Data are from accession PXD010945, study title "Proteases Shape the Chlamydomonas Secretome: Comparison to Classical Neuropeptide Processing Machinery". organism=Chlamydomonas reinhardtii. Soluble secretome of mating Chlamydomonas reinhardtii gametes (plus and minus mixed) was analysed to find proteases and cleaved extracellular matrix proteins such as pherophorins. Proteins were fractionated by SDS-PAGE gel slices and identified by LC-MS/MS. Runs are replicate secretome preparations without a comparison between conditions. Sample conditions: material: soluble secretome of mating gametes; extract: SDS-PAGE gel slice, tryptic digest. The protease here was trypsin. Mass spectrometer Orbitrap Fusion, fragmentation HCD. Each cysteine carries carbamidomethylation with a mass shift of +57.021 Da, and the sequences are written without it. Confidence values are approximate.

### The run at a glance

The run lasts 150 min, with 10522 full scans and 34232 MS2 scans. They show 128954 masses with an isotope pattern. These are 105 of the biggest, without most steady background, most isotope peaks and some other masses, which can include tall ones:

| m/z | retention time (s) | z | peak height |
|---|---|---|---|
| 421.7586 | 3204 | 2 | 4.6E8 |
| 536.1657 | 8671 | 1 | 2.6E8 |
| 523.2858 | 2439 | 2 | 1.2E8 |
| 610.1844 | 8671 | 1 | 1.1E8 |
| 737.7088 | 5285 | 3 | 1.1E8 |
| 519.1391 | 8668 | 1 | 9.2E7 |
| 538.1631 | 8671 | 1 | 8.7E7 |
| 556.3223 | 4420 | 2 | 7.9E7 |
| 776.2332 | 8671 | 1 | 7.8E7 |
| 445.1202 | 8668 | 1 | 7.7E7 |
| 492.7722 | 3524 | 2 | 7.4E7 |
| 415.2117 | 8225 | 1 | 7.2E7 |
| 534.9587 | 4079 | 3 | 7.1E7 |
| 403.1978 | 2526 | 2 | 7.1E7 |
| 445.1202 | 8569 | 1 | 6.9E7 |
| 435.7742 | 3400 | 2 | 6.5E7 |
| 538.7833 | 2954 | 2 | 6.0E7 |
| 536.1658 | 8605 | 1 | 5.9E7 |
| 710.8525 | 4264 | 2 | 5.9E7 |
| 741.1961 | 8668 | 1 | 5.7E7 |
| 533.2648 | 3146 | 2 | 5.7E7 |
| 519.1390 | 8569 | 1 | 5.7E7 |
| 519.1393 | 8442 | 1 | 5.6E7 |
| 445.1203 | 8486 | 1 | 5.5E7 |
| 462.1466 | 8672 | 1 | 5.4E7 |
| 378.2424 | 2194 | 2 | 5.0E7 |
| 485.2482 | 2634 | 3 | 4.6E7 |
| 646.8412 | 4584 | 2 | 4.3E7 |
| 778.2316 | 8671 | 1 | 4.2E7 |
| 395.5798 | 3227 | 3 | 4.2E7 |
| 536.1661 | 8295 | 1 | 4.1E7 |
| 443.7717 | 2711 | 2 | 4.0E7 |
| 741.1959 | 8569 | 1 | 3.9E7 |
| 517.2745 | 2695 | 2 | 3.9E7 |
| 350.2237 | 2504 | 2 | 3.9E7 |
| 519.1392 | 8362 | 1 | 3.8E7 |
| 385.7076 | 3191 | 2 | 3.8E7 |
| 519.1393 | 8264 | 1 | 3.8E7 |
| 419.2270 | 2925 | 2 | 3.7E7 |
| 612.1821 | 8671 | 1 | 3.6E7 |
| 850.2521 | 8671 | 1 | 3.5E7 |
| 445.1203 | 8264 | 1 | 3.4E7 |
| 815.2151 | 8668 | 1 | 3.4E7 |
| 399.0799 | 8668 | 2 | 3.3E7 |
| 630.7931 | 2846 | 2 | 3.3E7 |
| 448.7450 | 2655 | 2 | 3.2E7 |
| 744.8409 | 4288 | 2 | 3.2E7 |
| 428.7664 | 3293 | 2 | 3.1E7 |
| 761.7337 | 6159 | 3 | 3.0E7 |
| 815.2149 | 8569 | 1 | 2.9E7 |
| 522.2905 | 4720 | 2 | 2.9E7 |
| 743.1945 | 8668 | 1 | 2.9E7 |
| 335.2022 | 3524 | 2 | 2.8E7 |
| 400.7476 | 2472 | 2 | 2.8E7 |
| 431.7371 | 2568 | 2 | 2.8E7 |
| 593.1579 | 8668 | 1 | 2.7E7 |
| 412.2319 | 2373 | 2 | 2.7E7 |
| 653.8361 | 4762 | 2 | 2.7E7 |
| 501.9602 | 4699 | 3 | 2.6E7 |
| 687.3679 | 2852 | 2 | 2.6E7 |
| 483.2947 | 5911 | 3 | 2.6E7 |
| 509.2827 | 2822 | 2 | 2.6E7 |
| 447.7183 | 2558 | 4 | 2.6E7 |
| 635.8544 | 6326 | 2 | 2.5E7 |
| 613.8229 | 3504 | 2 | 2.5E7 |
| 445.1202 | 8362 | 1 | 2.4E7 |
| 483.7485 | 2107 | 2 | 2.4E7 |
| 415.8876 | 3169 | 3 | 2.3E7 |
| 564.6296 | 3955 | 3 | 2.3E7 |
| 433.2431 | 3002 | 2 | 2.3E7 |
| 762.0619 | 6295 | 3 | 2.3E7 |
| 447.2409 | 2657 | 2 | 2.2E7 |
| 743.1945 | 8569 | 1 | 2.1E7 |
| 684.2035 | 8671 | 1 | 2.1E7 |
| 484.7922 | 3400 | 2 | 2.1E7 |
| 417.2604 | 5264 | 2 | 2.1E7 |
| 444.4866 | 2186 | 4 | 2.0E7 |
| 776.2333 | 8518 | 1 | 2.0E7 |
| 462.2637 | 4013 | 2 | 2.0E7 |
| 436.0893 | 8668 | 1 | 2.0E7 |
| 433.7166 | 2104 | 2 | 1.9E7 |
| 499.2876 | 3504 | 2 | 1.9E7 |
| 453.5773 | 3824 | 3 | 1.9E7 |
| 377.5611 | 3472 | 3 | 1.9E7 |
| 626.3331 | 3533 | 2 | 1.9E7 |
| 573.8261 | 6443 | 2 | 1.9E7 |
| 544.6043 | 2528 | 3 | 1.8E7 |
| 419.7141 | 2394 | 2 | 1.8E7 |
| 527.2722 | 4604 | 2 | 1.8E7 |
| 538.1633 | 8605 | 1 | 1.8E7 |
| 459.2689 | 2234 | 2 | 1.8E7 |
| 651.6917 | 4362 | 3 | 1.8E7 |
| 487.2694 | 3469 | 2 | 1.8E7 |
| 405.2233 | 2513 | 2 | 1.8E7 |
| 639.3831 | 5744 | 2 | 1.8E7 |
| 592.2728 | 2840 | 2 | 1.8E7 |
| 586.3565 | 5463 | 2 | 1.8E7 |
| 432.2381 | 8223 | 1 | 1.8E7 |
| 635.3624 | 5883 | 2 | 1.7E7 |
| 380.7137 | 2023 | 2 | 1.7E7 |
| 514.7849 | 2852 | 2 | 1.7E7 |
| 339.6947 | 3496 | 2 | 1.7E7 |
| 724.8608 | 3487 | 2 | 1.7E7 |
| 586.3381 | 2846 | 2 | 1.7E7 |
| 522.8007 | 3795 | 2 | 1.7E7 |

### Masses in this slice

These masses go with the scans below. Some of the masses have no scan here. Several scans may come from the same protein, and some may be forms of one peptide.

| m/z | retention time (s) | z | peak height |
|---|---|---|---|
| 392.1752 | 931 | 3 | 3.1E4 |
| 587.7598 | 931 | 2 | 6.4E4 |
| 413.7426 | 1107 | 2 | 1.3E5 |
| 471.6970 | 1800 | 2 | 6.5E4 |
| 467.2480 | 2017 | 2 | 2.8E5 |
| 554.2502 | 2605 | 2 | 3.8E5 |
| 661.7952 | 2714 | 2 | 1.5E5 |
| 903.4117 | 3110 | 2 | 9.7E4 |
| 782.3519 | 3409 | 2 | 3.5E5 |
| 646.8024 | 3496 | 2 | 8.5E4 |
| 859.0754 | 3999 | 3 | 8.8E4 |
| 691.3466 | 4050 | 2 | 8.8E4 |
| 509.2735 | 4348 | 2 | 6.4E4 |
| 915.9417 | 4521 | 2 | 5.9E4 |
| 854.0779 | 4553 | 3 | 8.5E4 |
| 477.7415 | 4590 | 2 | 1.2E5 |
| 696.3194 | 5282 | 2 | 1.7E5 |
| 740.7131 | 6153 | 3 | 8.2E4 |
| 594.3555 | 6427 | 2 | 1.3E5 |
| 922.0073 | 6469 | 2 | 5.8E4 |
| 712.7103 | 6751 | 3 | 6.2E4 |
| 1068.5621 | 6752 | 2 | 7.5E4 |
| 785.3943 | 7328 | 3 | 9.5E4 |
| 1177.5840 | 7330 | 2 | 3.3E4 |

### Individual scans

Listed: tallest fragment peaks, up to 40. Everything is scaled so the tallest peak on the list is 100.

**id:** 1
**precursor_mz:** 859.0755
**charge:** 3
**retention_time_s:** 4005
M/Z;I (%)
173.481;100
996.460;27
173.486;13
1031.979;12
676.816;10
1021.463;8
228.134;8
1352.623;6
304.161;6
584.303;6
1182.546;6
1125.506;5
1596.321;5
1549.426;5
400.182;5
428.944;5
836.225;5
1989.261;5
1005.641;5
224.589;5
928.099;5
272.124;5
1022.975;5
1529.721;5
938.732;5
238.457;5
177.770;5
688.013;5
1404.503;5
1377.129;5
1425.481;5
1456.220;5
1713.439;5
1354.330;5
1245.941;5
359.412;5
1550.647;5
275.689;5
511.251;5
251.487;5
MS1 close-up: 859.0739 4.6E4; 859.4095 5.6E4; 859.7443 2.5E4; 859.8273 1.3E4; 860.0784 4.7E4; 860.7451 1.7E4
Interpretation: LNVDAAPAEAAAEPPHPSGM[+15.9949]TLDER (0.90)
Protein: tyrosine--tRNA ligase (CHLRE_03g145727v5, A0A2K3DVA7)
Annotation: 228.134: b2 | 272.124: int. AEA | 304.161: y2 | 400.182: int. NVDA | 511.251: int. PAEAAA | 584.303: b6 | 676.816: y12^2 | 996.460: y19^2 | 1021.463: y9 | 1022.975: y20-H2O^2 | 1031.979: y20^2 | 1352.623: y12

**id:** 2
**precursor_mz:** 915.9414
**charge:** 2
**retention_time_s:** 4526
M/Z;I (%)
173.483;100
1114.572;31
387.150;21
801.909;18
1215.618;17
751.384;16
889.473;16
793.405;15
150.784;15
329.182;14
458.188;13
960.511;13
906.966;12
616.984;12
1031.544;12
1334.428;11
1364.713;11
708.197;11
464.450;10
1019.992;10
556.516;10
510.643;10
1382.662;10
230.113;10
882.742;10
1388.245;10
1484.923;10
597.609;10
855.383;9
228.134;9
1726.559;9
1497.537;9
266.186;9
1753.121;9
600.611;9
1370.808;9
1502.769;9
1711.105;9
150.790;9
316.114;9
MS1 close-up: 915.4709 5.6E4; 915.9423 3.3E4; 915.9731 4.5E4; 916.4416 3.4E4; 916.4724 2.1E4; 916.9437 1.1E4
Interpretation: [+42.0106]-SDAAASATPAAAAEELQSK (0.90)
Protein: tyrosine--tRNA ligase (CHLRE_03g145727v5, A0A2K3DVA7)
Annotation: 316.114: b3 | 387.150: b4 | 458.188: b5 | 1114.572: y11 | 1215.618: y12

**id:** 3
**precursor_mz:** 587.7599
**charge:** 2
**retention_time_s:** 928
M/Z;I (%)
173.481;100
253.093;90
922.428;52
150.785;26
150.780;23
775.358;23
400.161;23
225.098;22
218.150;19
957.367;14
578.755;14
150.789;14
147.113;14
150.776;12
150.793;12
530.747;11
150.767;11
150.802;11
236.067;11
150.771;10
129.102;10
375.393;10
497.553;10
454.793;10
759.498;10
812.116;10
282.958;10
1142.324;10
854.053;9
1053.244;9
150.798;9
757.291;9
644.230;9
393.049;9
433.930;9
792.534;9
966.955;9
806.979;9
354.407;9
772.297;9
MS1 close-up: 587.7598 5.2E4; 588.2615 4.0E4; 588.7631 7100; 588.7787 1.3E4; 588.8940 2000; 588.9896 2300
Interpretation: DHFENNAEAK (0.99)
Protein: tyrosine--tRNA ligase (CHLRE_03g145727v5, A0A2K3DVA7)
Annotation: 129.102: y1-H2O | 147.113: y1 | 218.150: y2 | 225.098: a2 | 253.093: b2 | 400.161: b3 | 578.755: p-H2O^2 | 757.291: b6 | 775.358: y7 | 922.428: y8 | 957.367: b8

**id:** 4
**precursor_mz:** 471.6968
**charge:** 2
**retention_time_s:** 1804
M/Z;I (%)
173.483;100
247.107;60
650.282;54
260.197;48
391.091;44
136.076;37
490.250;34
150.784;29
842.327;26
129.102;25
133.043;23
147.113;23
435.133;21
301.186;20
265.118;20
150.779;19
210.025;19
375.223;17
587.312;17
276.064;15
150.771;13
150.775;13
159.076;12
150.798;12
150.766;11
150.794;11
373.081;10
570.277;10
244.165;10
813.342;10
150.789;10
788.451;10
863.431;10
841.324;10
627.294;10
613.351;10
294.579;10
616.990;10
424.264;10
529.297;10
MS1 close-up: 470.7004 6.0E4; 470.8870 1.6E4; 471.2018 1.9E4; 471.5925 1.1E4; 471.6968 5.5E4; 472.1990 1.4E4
Interpretation: EYCDDIK (0.99)
Protein: tyrosine--tRNA ligase (CHLRE_03g145727v5, A0A2K3DVA7)
Annotation: 129.102: y1-H2O | 133.043: C(cam) immonium | 136.076: Y immonium | 147.113: y1 | 260.197: y2 | 265.118: a2 | 375.223: y3 | 391.091: int. CDD | 435.133: b3-H2O | 490.250: y4 | 650.282: y5 | 813.342: y6

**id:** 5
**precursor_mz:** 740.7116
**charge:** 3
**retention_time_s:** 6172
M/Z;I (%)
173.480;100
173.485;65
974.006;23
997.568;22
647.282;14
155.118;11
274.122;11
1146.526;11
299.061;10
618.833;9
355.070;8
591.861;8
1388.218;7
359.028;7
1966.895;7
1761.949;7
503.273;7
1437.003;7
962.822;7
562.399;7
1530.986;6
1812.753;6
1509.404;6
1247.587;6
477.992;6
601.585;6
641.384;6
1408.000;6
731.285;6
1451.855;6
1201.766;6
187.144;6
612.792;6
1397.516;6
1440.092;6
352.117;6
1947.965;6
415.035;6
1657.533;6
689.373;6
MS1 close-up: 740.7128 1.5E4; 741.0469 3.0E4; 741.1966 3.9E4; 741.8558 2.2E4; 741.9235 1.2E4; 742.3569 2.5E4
Interpretation: unknown

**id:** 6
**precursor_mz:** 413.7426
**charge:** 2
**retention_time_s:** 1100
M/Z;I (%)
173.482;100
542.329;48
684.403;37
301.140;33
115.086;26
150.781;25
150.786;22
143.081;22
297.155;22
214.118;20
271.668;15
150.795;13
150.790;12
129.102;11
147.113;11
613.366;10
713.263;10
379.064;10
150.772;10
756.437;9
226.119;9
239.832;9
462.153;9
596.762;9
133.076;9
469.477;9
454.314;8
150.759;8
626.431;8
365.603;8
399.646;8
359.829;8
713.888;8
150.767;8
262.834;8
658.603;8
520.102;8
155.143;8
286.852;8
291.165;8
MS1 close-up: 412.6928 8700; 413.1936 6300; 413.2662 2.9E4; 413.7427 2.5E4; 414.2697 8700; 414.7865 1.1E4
Interpretation: AAAAAGPVAK (0.90)
Protein: Uncharacterized protein (CHLRE_07g322100v5, A8I788)
Annotation: 115.086: a2 | 129.102: y1-H2O | 143.081: b2 | 147.113: y1 | 214.118: b3 | 226.119: int. AGP | 271.668: y6^2 | 297.155: int. AAGP | 542.329: y6 | 613.366: y7 | 684.403: y8

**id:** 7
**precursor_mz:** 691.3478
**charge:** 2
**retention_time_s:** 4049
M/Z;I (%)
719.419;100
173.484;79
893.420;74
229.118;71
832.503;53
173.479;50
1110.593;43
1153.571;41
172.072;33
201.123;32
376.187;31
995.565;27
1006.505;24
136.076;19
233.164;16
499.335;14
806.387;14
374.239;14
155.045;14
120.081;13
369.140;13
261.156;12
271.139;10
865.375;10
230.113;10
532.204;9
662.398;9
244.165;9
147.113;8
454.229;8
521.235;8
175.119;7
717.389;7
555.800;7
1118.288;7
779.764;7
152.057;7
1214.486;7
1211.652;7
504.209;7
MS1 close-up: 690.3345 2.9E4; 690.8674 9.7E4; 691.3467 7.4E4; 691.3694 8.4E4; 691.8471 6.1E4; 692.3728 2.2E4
Interpretation: VEFLSSSEEINK (0.99)
Protein: tyrosine--tRNA ligase (CHLRE_03g145727v5, A0A2K3DVA7)
Annotation: 120.081: F immonium | 147.113: y1 | 201.123: a2 | 229.118: b2 | 261.156: y2 | 374.239: y3 | 376.187: b3 | 806.387: y7 | 893.420: y8 | 1006.505: y9 | 1153.571: y10
Looks chimeric with: GNVDYLGYVRPK (2+, m/z 690.87): 172.072: b2 | 244.165: y2 | 271.139: b3 | 499.335: y4 | 662.398: y5 | 719.419: y6 | 832.503: y7 | 995.565: y8 | 1110.593: y9

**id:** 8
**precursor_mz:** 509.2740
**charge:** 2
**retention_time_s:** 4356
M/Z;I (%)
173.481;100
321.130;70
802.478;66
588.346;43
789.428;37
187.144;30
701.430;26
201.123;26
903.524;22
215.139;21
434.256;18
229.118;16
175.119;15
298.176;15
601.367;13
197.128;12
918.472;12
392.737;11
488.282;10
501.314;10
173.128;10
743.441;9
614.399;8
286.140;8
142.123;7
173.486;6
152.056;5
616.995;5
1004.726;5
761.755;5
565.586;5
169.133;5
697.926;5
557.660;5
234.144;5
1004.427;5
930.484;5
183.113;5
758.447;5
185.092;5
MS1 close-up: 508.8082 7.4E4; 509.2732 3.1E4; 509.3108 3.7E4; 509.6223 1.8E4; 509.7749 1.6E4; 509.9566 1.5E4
Interpretation: VEGMLDVVR (0.99)
Protein: ATPase ARSA2 (ARSA2, A8IXB8)
Annotation: 175.119: y1 | 201.123: a2 | 229.118: b2 | 286.140: b3 | 488.282: y4 | 601.367: y5 | 789.428: y7 | 918.472: y8
Looks chimeric with: ITTLSLNVR (2+, m/z 508.81): 215.139: b2 | 501.314: y4 | 588.346: y5 | 701.430: y6 | 802.478: y7 | 903.524: y8

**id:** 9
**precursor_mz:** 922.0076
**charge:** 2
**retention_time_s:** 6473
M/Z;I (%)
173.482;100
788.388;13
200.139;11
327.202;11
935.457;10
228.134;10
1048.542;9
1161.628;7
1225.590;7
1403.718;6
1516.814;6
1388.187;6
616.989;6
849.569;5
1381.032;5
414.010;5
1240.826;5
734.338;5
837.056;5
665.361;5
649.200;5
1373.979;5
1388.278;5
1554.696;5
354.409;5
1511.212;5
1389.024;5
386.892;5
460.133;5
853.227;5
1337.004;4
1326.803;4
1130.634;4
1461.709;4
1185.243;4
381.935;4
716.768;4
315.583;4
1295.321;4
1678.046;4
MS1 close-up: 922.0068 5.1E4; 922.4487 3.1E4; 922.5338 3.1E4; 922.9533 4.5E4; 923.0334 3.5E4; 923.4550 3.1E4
Interpretation: NIVINQIIFPESVGGSR (0.90)
Protein: ATPase ARSA2 (ARSA2, A8IXB8)
Annotation: 200.139: a2 | 228.134: b2 | 327.202: b3 | 665.361: b6-NH3 | 788.388: y8 | 935.457: y9 | 1048.542: y10 | 1161.628: y11 | 1403.718: y13 | 1516.814: y14

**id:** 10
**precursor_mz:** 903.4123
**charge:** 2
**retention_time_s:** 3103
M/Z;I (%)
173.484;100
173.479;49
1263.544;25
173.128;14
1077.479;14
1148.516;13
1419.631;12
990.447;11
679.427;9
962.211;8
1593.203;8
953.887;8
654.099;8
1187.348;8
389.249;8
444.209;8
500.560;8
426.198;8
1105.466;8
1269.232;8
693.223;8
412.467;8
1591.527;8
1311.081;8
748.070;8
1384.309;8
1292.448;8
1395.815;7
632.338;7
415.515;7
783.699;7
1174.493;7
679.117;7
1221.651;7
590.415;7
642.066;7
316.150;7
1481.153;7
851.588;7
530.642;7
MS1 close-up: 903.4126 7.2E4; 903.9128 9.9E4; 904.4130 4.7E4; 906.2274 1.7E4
Interpretation: SIDAGVDASDDQQDITR (0.99)
Protein: Ribulose bisphosphate carboxylase/oxygenase activase, chloroplastic (P23489)
Annotation: 173.128: a2 | 316.150: b3 | 389.249: y3 | 426.198: b5-H2O | 444.209: b5 | 632.338: y5 | 990.447: y8 | 1077.479: y9 | 1148.516: y10 | 1174.493: b12 | 1263.544: y11 | 1419.631: y13

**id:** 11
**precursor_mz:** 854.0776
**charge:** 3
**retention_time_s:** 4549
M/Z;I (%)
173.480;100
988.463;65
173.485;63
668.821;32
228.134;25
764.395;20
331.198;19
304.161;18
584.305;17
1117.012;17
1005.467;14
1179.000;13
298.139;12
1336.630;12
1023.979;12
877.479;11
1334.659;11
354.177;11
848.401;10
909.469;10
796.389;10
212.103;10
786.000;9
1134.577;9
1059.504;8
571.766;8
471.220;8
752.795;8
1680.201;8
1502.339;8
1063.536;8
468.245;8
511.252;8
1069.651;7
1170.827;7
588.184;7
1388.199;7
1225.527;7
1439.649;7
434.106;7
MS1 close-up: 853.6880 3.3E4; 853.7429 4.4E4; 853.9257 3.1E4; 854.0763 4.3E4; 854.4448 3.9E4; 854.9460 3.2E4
Interpretation: LNVDAAPAEAAAEPPHPSGMTLDER selected as M+1 (0.90)
Protein: tyrosine--tRNA ligase (CHLRE_03g145727v5, A0A2K3DVA7)
Annotation: 228.134: b2 | 298.139: int. PAE | 304.161: y2 | 511.252: int. PAEAAA | 571.766: y10^2 | 584.305: b6 | 668.821: y12^2 | 988.463: y19^2 | 1005.467: y9 | 1023.979: y20^2 | 1059.504: y21^2 | 1117.012: y22^2 | 1336.630: y12

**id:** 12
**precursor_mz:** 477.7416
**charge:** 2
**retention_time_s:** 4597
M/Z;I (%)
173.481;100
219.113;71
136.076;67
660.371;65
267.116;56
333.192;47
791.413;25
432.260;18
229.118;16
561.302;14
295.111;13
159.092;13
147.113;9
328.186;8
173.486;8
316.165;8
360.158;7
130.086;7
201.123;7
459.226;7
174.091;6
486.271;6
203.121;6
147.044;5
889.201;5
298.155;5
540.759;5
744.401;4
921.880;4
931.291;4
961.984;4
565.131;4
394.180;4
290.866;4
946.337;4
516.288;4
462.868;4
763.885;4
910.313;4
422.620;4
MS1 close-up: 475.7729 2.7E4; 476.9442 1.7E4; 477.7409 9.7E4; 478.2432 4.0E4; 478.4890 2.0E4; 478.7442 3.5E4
Interpretation: YMVEVWK (0.99)
Protein: tyrosine--tRNA ligase (CHLRE_03g145727v5, A0A2K3DVA7)
Annotation: 130.086: y1-NH3 | 136.076: Y immonium | 147.113: y1 | 159.092: W immonium | 201.123: int. VE-CO | 229.118: int. VE | 267.116: a2 | 295.111: b2 | 316.165: y2-NH3 | 328.186: int. VEV | 333.192: y2 | 360.158: int. MVE | 394.180: b3 | 432.260: y3 | 459.226: int. MVEV | 561.302: y4 | 660.371: y5 | 791.413: y6

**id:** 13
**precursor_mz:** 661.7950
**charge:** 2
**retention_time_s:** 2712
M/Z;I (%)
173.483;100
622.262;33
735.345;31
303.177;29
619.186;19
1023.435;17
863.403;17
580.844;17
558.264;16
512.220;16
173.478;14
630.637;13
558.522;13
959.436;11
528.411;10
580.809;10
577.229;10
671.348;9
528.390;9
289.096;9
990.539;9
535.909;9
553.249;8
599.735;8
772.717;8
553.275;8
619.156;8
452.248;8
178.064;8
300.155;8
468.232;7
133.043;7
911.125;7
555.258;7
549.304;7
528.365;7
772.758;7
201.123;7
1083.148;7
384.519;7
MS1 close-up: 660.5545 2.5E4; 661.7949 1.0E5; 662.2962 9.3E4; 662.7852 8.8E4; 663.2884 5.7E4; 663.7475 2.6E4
Interpretation: ADICQLGM[+15.9949]DQR (0.99)
Protein: tyrosine--tRNA ligase (CHLRE_03g145727v5, A0A2K3DVA7)
Annotation: 133.043: C(cam) immonium | 300.155: b3 | 303.177: y2 | 512.220: y8^2 | 558.264: y5-CH4SO | 622.262: y5 | 671.348: y6-CH4SO | 735.345: y6 | 863.403: y7 | 959.436: y8-CH4SO | 1023.435: y8

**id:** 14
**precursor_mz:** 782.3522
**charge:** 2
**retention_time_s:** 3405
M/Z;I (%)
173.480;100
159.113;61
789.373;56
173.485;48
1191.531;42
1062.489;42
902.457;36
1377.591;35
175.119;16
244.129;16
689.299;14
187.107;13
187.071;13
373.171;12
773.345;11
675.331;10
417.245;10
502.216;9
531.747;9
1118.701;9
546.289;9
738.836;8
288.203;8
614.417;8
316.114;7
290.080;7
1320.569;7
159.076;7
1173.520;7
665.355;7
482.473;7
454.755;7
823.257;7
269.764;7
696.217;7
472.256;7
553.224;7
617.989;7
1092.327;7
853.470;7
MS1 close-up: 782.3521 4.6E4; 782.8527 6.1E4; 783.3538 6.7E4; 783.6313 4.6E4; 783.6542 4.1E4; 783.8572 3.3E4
Interpretation: SVGEECINEEELR (0.99)
Protein: tyrosine--tRNA ligase (CHLRE_03g145727v5, A0A2K3DVA7)
Annotation: 159.076: int. GE-CO | 159.113: a2 | 175.119: y1 | 187.071: int. GE | 187.107: b2 | 244.129: b3 | 288.203: y2 | 290.080: int. EC | 316.114: int. GEE | 373.171: b4 | 417.245: y3 | 502.216: b5 | 531.747: y8^2 | 546.289: y4 | 675.331: y5 | 689.299: y11^2 | 738.836: y12^2 | 773.345: p-H2O^2 | 789.373: y6 | 902.457: y7 | 1062.489: y8 | 1173.520: y9-H2O | 1191.531: y9 | 1320.569: y10 | 1377.591: y11

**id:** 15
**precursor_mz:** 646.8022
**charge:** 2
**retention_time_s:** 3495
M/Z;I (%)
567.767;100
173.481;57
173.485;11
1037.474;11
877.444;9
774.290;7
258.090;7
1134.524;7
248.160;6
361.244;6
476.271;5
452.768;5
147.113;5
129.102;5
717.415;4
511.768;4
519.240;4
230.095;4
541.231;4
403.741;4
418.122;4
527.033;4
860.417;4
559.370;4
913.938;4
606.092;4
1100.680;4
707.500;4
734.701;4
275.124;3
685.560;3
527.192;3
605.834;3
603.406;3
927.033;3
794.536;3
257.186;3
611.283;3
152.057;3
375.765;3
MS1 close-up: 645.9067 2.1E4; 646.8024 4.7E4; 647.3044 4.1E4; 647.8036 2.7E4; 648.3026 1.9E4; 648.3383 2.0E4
Interpretation: ASPCCLQDLTK (0.99)
Protein: Pherophorin domain-containing protein (CHLRE_02g095095v5, A0A2K3E1Q2)
Annotation: 129.102: y1-H2O | 147.113: y1 | 230.095: int. PC-CO | 248.160: y2 | 258.090: int. PC | 361.244: y3 | 418.122: int. PCC | 476.271: y4 | 519.240: y8^2 | 567.767: y9^2 | 611.283: y10^2 | 717.415: y6 | 774.290: int. PCCLQD | 860.417: y7-NH3 | 877.444: y7 | 1037.474: y8 | 1134.524: y9

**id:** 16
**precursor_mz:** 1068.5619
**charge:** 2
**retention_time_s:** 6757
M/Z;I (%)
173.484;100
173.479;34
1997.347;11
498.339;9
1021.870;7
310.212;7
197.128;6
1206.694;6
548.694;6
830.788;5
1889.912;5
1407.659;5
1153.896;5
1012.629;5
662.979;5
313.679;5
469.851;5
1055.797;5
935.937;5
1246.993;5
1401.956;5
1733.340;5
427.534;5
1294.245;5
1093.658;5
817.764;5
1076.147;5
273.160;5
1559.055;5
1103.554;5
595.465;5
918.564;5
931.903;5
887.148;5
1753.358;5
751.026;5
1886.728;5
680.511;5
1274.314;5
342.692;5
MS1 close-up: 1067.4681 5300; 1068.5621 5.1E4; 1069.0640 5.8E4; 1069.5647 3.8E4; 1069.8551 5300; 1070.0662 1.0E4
Interpretation: VPIVCTGNDFSTLYAPLIR (0.60); alternatively other (0.40)
Protein: Ribulose bisphosphate carboxylase/oxygenase activase, chloroplastic (P23489), if the peptide is right
Annotation: 197.128: b2 | 310.212: b3 | 498.339: y4

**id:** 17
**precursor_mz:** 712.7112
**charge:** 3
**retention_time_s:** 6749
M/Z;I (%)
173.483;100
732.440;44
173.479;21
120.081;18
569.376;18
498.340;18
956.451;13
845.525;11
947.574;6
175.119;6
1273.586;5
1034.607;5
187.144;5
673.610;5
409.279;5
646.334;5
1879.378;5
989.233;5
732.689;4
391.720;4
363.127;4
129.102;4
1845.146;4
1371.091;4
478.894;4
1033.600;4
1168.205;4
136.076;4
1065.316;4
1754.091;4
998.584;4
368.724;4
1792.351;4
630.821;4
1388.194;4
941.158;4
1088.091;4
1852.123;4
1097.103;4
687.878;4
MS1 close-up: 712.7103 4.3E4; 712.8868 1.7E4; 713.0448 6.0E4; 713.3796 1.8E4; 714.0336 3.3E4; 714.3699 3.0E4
Interpretation: VPIVCTGNDFSTLYAPLIR (0.90)
Protein: Ribulose bisphosphate carboxylase/oxygenase activase, chloroplastic (P23489)
Annotation: 120.081: F immonium | 136.076: Y immonium | 175.119: y1 | 409.279: b4 | 498.340: y4 | 569.376: y5 | 732.440: y6 | 845.525: y7 | 956.451: b9 | 1033.600: y9 | 1034.607: y9 13C | 1273.586: b12-H2O

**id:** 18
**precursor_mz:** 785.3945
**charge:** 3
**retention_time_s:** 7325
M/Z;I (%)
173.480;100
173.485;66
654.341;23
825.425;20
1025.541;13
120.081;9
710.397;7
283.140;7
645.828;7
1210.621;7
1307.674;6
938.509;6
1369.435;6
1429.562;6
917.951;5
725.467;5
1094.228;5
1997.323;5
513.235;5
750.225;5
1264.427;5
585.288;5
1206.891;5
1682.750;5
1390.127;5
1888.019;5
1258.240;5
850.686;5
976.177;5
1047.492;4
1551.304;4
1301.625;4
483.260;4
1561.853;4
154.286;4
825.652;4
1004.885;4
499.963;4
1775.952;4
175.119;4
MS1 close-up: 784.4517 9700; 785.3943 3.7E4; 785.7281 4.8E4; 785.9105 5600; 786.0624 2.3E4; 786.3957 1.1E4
Interpretation: EVENLVDTFPGQSIDFFGALR (0.90)
Protein: Ribulose bisphosphate carboxylase/oxygenase activase, chloroplastic (P23489)
Annotation: 120.081: F immonium | 175.119: y1 | 283.140: int. PGQ | 483.260: int. PGQSI | 585.288: b5 | 645.828: y12-NH3^2 | 654.341: y12^2 | 710.397: y6 | 825.425: y7 | 938.509: y8 | 1025.541: y9 | 1047.492: b9 | 1210.621: y11 | 1307.674: y12

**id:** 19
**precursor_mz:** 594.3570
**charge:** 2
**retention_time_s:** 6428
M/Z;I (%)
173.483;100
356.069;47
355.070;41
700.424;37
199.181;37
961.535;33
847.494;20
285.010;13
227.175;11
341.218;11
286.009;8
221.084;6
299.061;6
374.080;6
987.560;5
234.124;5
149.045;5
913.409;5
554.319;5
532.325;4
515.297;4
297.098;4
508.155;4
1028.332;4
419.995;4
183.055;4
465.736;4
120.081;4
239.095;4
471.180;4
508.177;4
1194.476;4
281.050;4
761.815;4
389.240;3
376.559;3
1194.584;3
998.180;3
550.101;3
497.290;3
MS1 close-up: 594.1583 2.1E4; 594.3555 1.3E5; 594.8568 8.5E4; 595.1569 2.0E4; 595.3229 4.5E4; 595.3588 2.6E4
Interpretation: LLNFPTILEK (0.90)
Protein: ATPase ARSA2 (ARSA2, A8IXB8)
Annotation: 120.081: F immonium | 199.181: a2 | 227.175: b2 | 341.218: b3 | 389.240: y3 | 554.319: int. PTILE | 700.424: y6 | 847.494: y7 | 961.535: y8

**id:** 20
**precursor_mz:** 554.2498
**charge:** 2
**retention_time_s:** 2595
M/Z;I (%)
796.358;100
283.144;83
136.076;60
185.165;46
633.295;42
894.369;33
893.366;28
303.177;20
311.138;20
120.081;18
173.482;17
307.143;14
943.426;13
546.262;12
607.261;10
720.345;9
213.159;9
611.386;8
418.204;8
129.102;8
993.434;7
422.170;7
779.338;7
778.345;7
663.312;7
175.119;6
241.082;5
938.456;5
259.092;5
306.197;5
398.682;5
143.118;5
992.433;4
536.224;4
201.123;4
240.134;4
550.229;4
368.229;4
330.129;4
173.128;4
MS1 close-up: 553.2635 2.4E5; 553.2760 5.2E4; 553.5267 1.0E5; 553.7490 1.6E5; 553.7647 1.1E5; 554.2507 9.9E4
Interpretation: no reliable match
Several fragments fit a peptide of similar m/z: LVDDLQDCK (2+, m/z 553.26): 213.159: b2 | 307.143: y2 | 422.170: y3 | 550.229: y4 | 663.312: y5 | 778.345: y6 | 893.366: y7 | 992.433: y8

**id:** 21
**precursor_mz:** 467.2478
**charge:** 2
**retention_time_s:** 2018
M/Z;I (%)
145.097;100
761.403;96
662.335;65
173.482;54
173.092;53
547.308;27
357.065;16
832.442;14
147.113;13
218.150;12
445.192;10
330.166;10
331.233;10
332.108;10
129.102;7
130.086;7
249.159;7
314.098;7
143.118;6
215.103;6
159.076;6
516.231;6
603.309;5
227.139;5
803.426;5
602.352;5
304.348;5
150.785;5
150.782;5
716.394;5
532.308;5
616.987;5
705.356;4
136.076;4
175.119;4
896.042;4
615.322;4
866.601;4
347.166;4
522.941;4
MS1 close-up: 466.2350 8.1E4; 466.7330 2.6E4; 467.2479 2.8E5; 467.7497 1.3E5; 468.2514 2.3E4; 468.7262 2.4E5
Interpretation: TAVDSELAK (0.99)
Protein: Uncharacterized protein (CHLRE_12g510000v5, A0A2K3D2N5)
Annotation: 129.102: y1-H2O | 130.086: y1-NH3 | 145.097: a2 | 147.113: y1 | 173.092: b2 | 215.103: int. VD | 218.150: y2 | 314.098: int. DSE-H2O | 330.166: int. SEL | 331.233: y3 | 332.108: int. DSE | 445.192: int. DSEL | 547.308: y5 | 662.335: y6 | 761.403: y7 | 832.442: y8

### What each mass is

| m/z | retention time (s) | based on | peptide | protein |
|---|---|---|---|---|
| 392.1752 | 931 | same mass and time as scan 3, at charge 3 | DHFENNAEAK | tyrosine--tRNA ligase (A0A2K3DVA7) |
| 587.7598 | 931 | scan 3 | DHFENNAEAK | tyrosine--tRNA ligase (A0A2K3DVA7) |
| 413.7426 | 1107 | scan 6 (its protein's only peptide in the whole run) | AAAAAGPVAK | Uncharacterized protein (A8I788) (rests on one peptide) |
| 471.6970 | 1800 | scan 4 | EYCDDIK | tyrosine--tRNA ligase (A0A2K3DVA7) |
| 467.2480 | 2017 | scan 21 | TAVDSELAK | Uncharacterized protein (A0A2K3D2N5) |
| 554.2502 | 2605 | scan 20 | not assigned | - |
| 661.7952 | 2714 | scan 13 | ADICQLGM[+15.9949]DQR | tyrosine--tRNA ligase (A0A2K3DVA7) |
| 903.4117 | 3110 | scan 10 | SIDAGVDASDDQQDITR | Ribulose bisphosphate carboxylase/oxygenase activase, chloroplastic (P23489) |
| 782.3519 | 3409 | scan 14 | SVGEECINEEELR | tyrosine--tRNA ligase (A0A2K3DVA7) |
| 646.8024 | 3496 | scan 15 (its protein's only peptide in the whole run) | ASPCCLQDLTK | Pherophorin domain-containing protein (A0A2K3E1Q2) (rests on one peptide) |
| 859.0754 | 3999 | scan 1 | LNVDAAPAEAAAEPPHPSGM[+15.9949]TLDER | tyrosine--tRNA ligase (A0A2K3DVA7) |
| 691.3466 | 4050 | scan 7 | VEFLSSSEEINK | tyrosine--tRNA ligase (A0A2K3DVA7) |
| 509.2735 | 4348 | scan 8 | VEGMLDVVR | ARSA2 |
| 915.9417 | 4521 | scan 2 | [+42.0106]-SDAAASATPAAAAEELQSK | tyrosine--tRNA ligase (A0A2K3DVA7) |
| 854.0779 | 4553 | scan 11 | LNVDAAPAEAAAEPPHPSGMTLDER selected as M+1 | tyrosine--tRNA ligase (A0A2K3DVA7) |
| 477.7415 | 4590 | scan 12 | YMVEVWK | tyrosine--tRNA ligase (A0A2K3DVA7) |
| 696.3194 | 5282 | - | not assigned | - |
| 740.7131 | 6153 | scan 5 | not assigned | - |
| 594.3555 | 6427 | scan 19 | LLNFPTILEK | ARSA2 |
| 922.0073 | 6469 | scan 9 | NIVINQIIFPESVGGSR | ARSA2 |
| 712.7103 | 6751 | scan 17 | VPIVCTGNDFSTLYAPLIR | Ribulose bisphosphate carboxylase/oxygenase activase, chloroplastic (P23489) |
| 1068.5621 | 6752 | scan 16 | VPIVCTGNDFSTLYAPLIR (uncertain) | Ribulose bisphosphate carboxylase/oxygenase activase, chloroplastic (P23489), if the peptide is right |
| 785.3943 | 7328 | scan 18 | EVENLVDTFPGQSIDFFGALR | Ribulose bisphosphate carboxylase/oxygenase activase, chloroplastic (P23489) |
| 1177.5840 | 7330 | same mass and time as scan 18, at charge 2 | EVENLVDTFPGQSIDFFGALR | Ribulose bisphosphate carboxylase/oxygenase activase, chloroplastic (P23489) |

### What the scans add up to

- Scans 1, 2, 3, 4, 7, 11, 12, 13 and 14: 8 peptides of tyrosine--tRNA ligase (CHLRE_03g145727v5, A0A2K3DVA7). These scans cover residues 2-45, 51-63, 134-140, 149-160, 216-226, 234-240 and 366-375 of its 388 residues.
- Scans 8, 9 and 19: 3 peptides of ATPase ARSA2 (ARSA2, A8IXB8). These scans cover residues 153-162, 206-214 and 258-274 of its 362 residues.
- Scans 10, 17 and 18: 3 peptides of Ribulose bisphosphate carboxylase/oxygenase activase, chloroplastic (P23489). These scans cover residues 45-61, 251-269 and 302-322 of its 408 residues. Scan 16 may belong here too.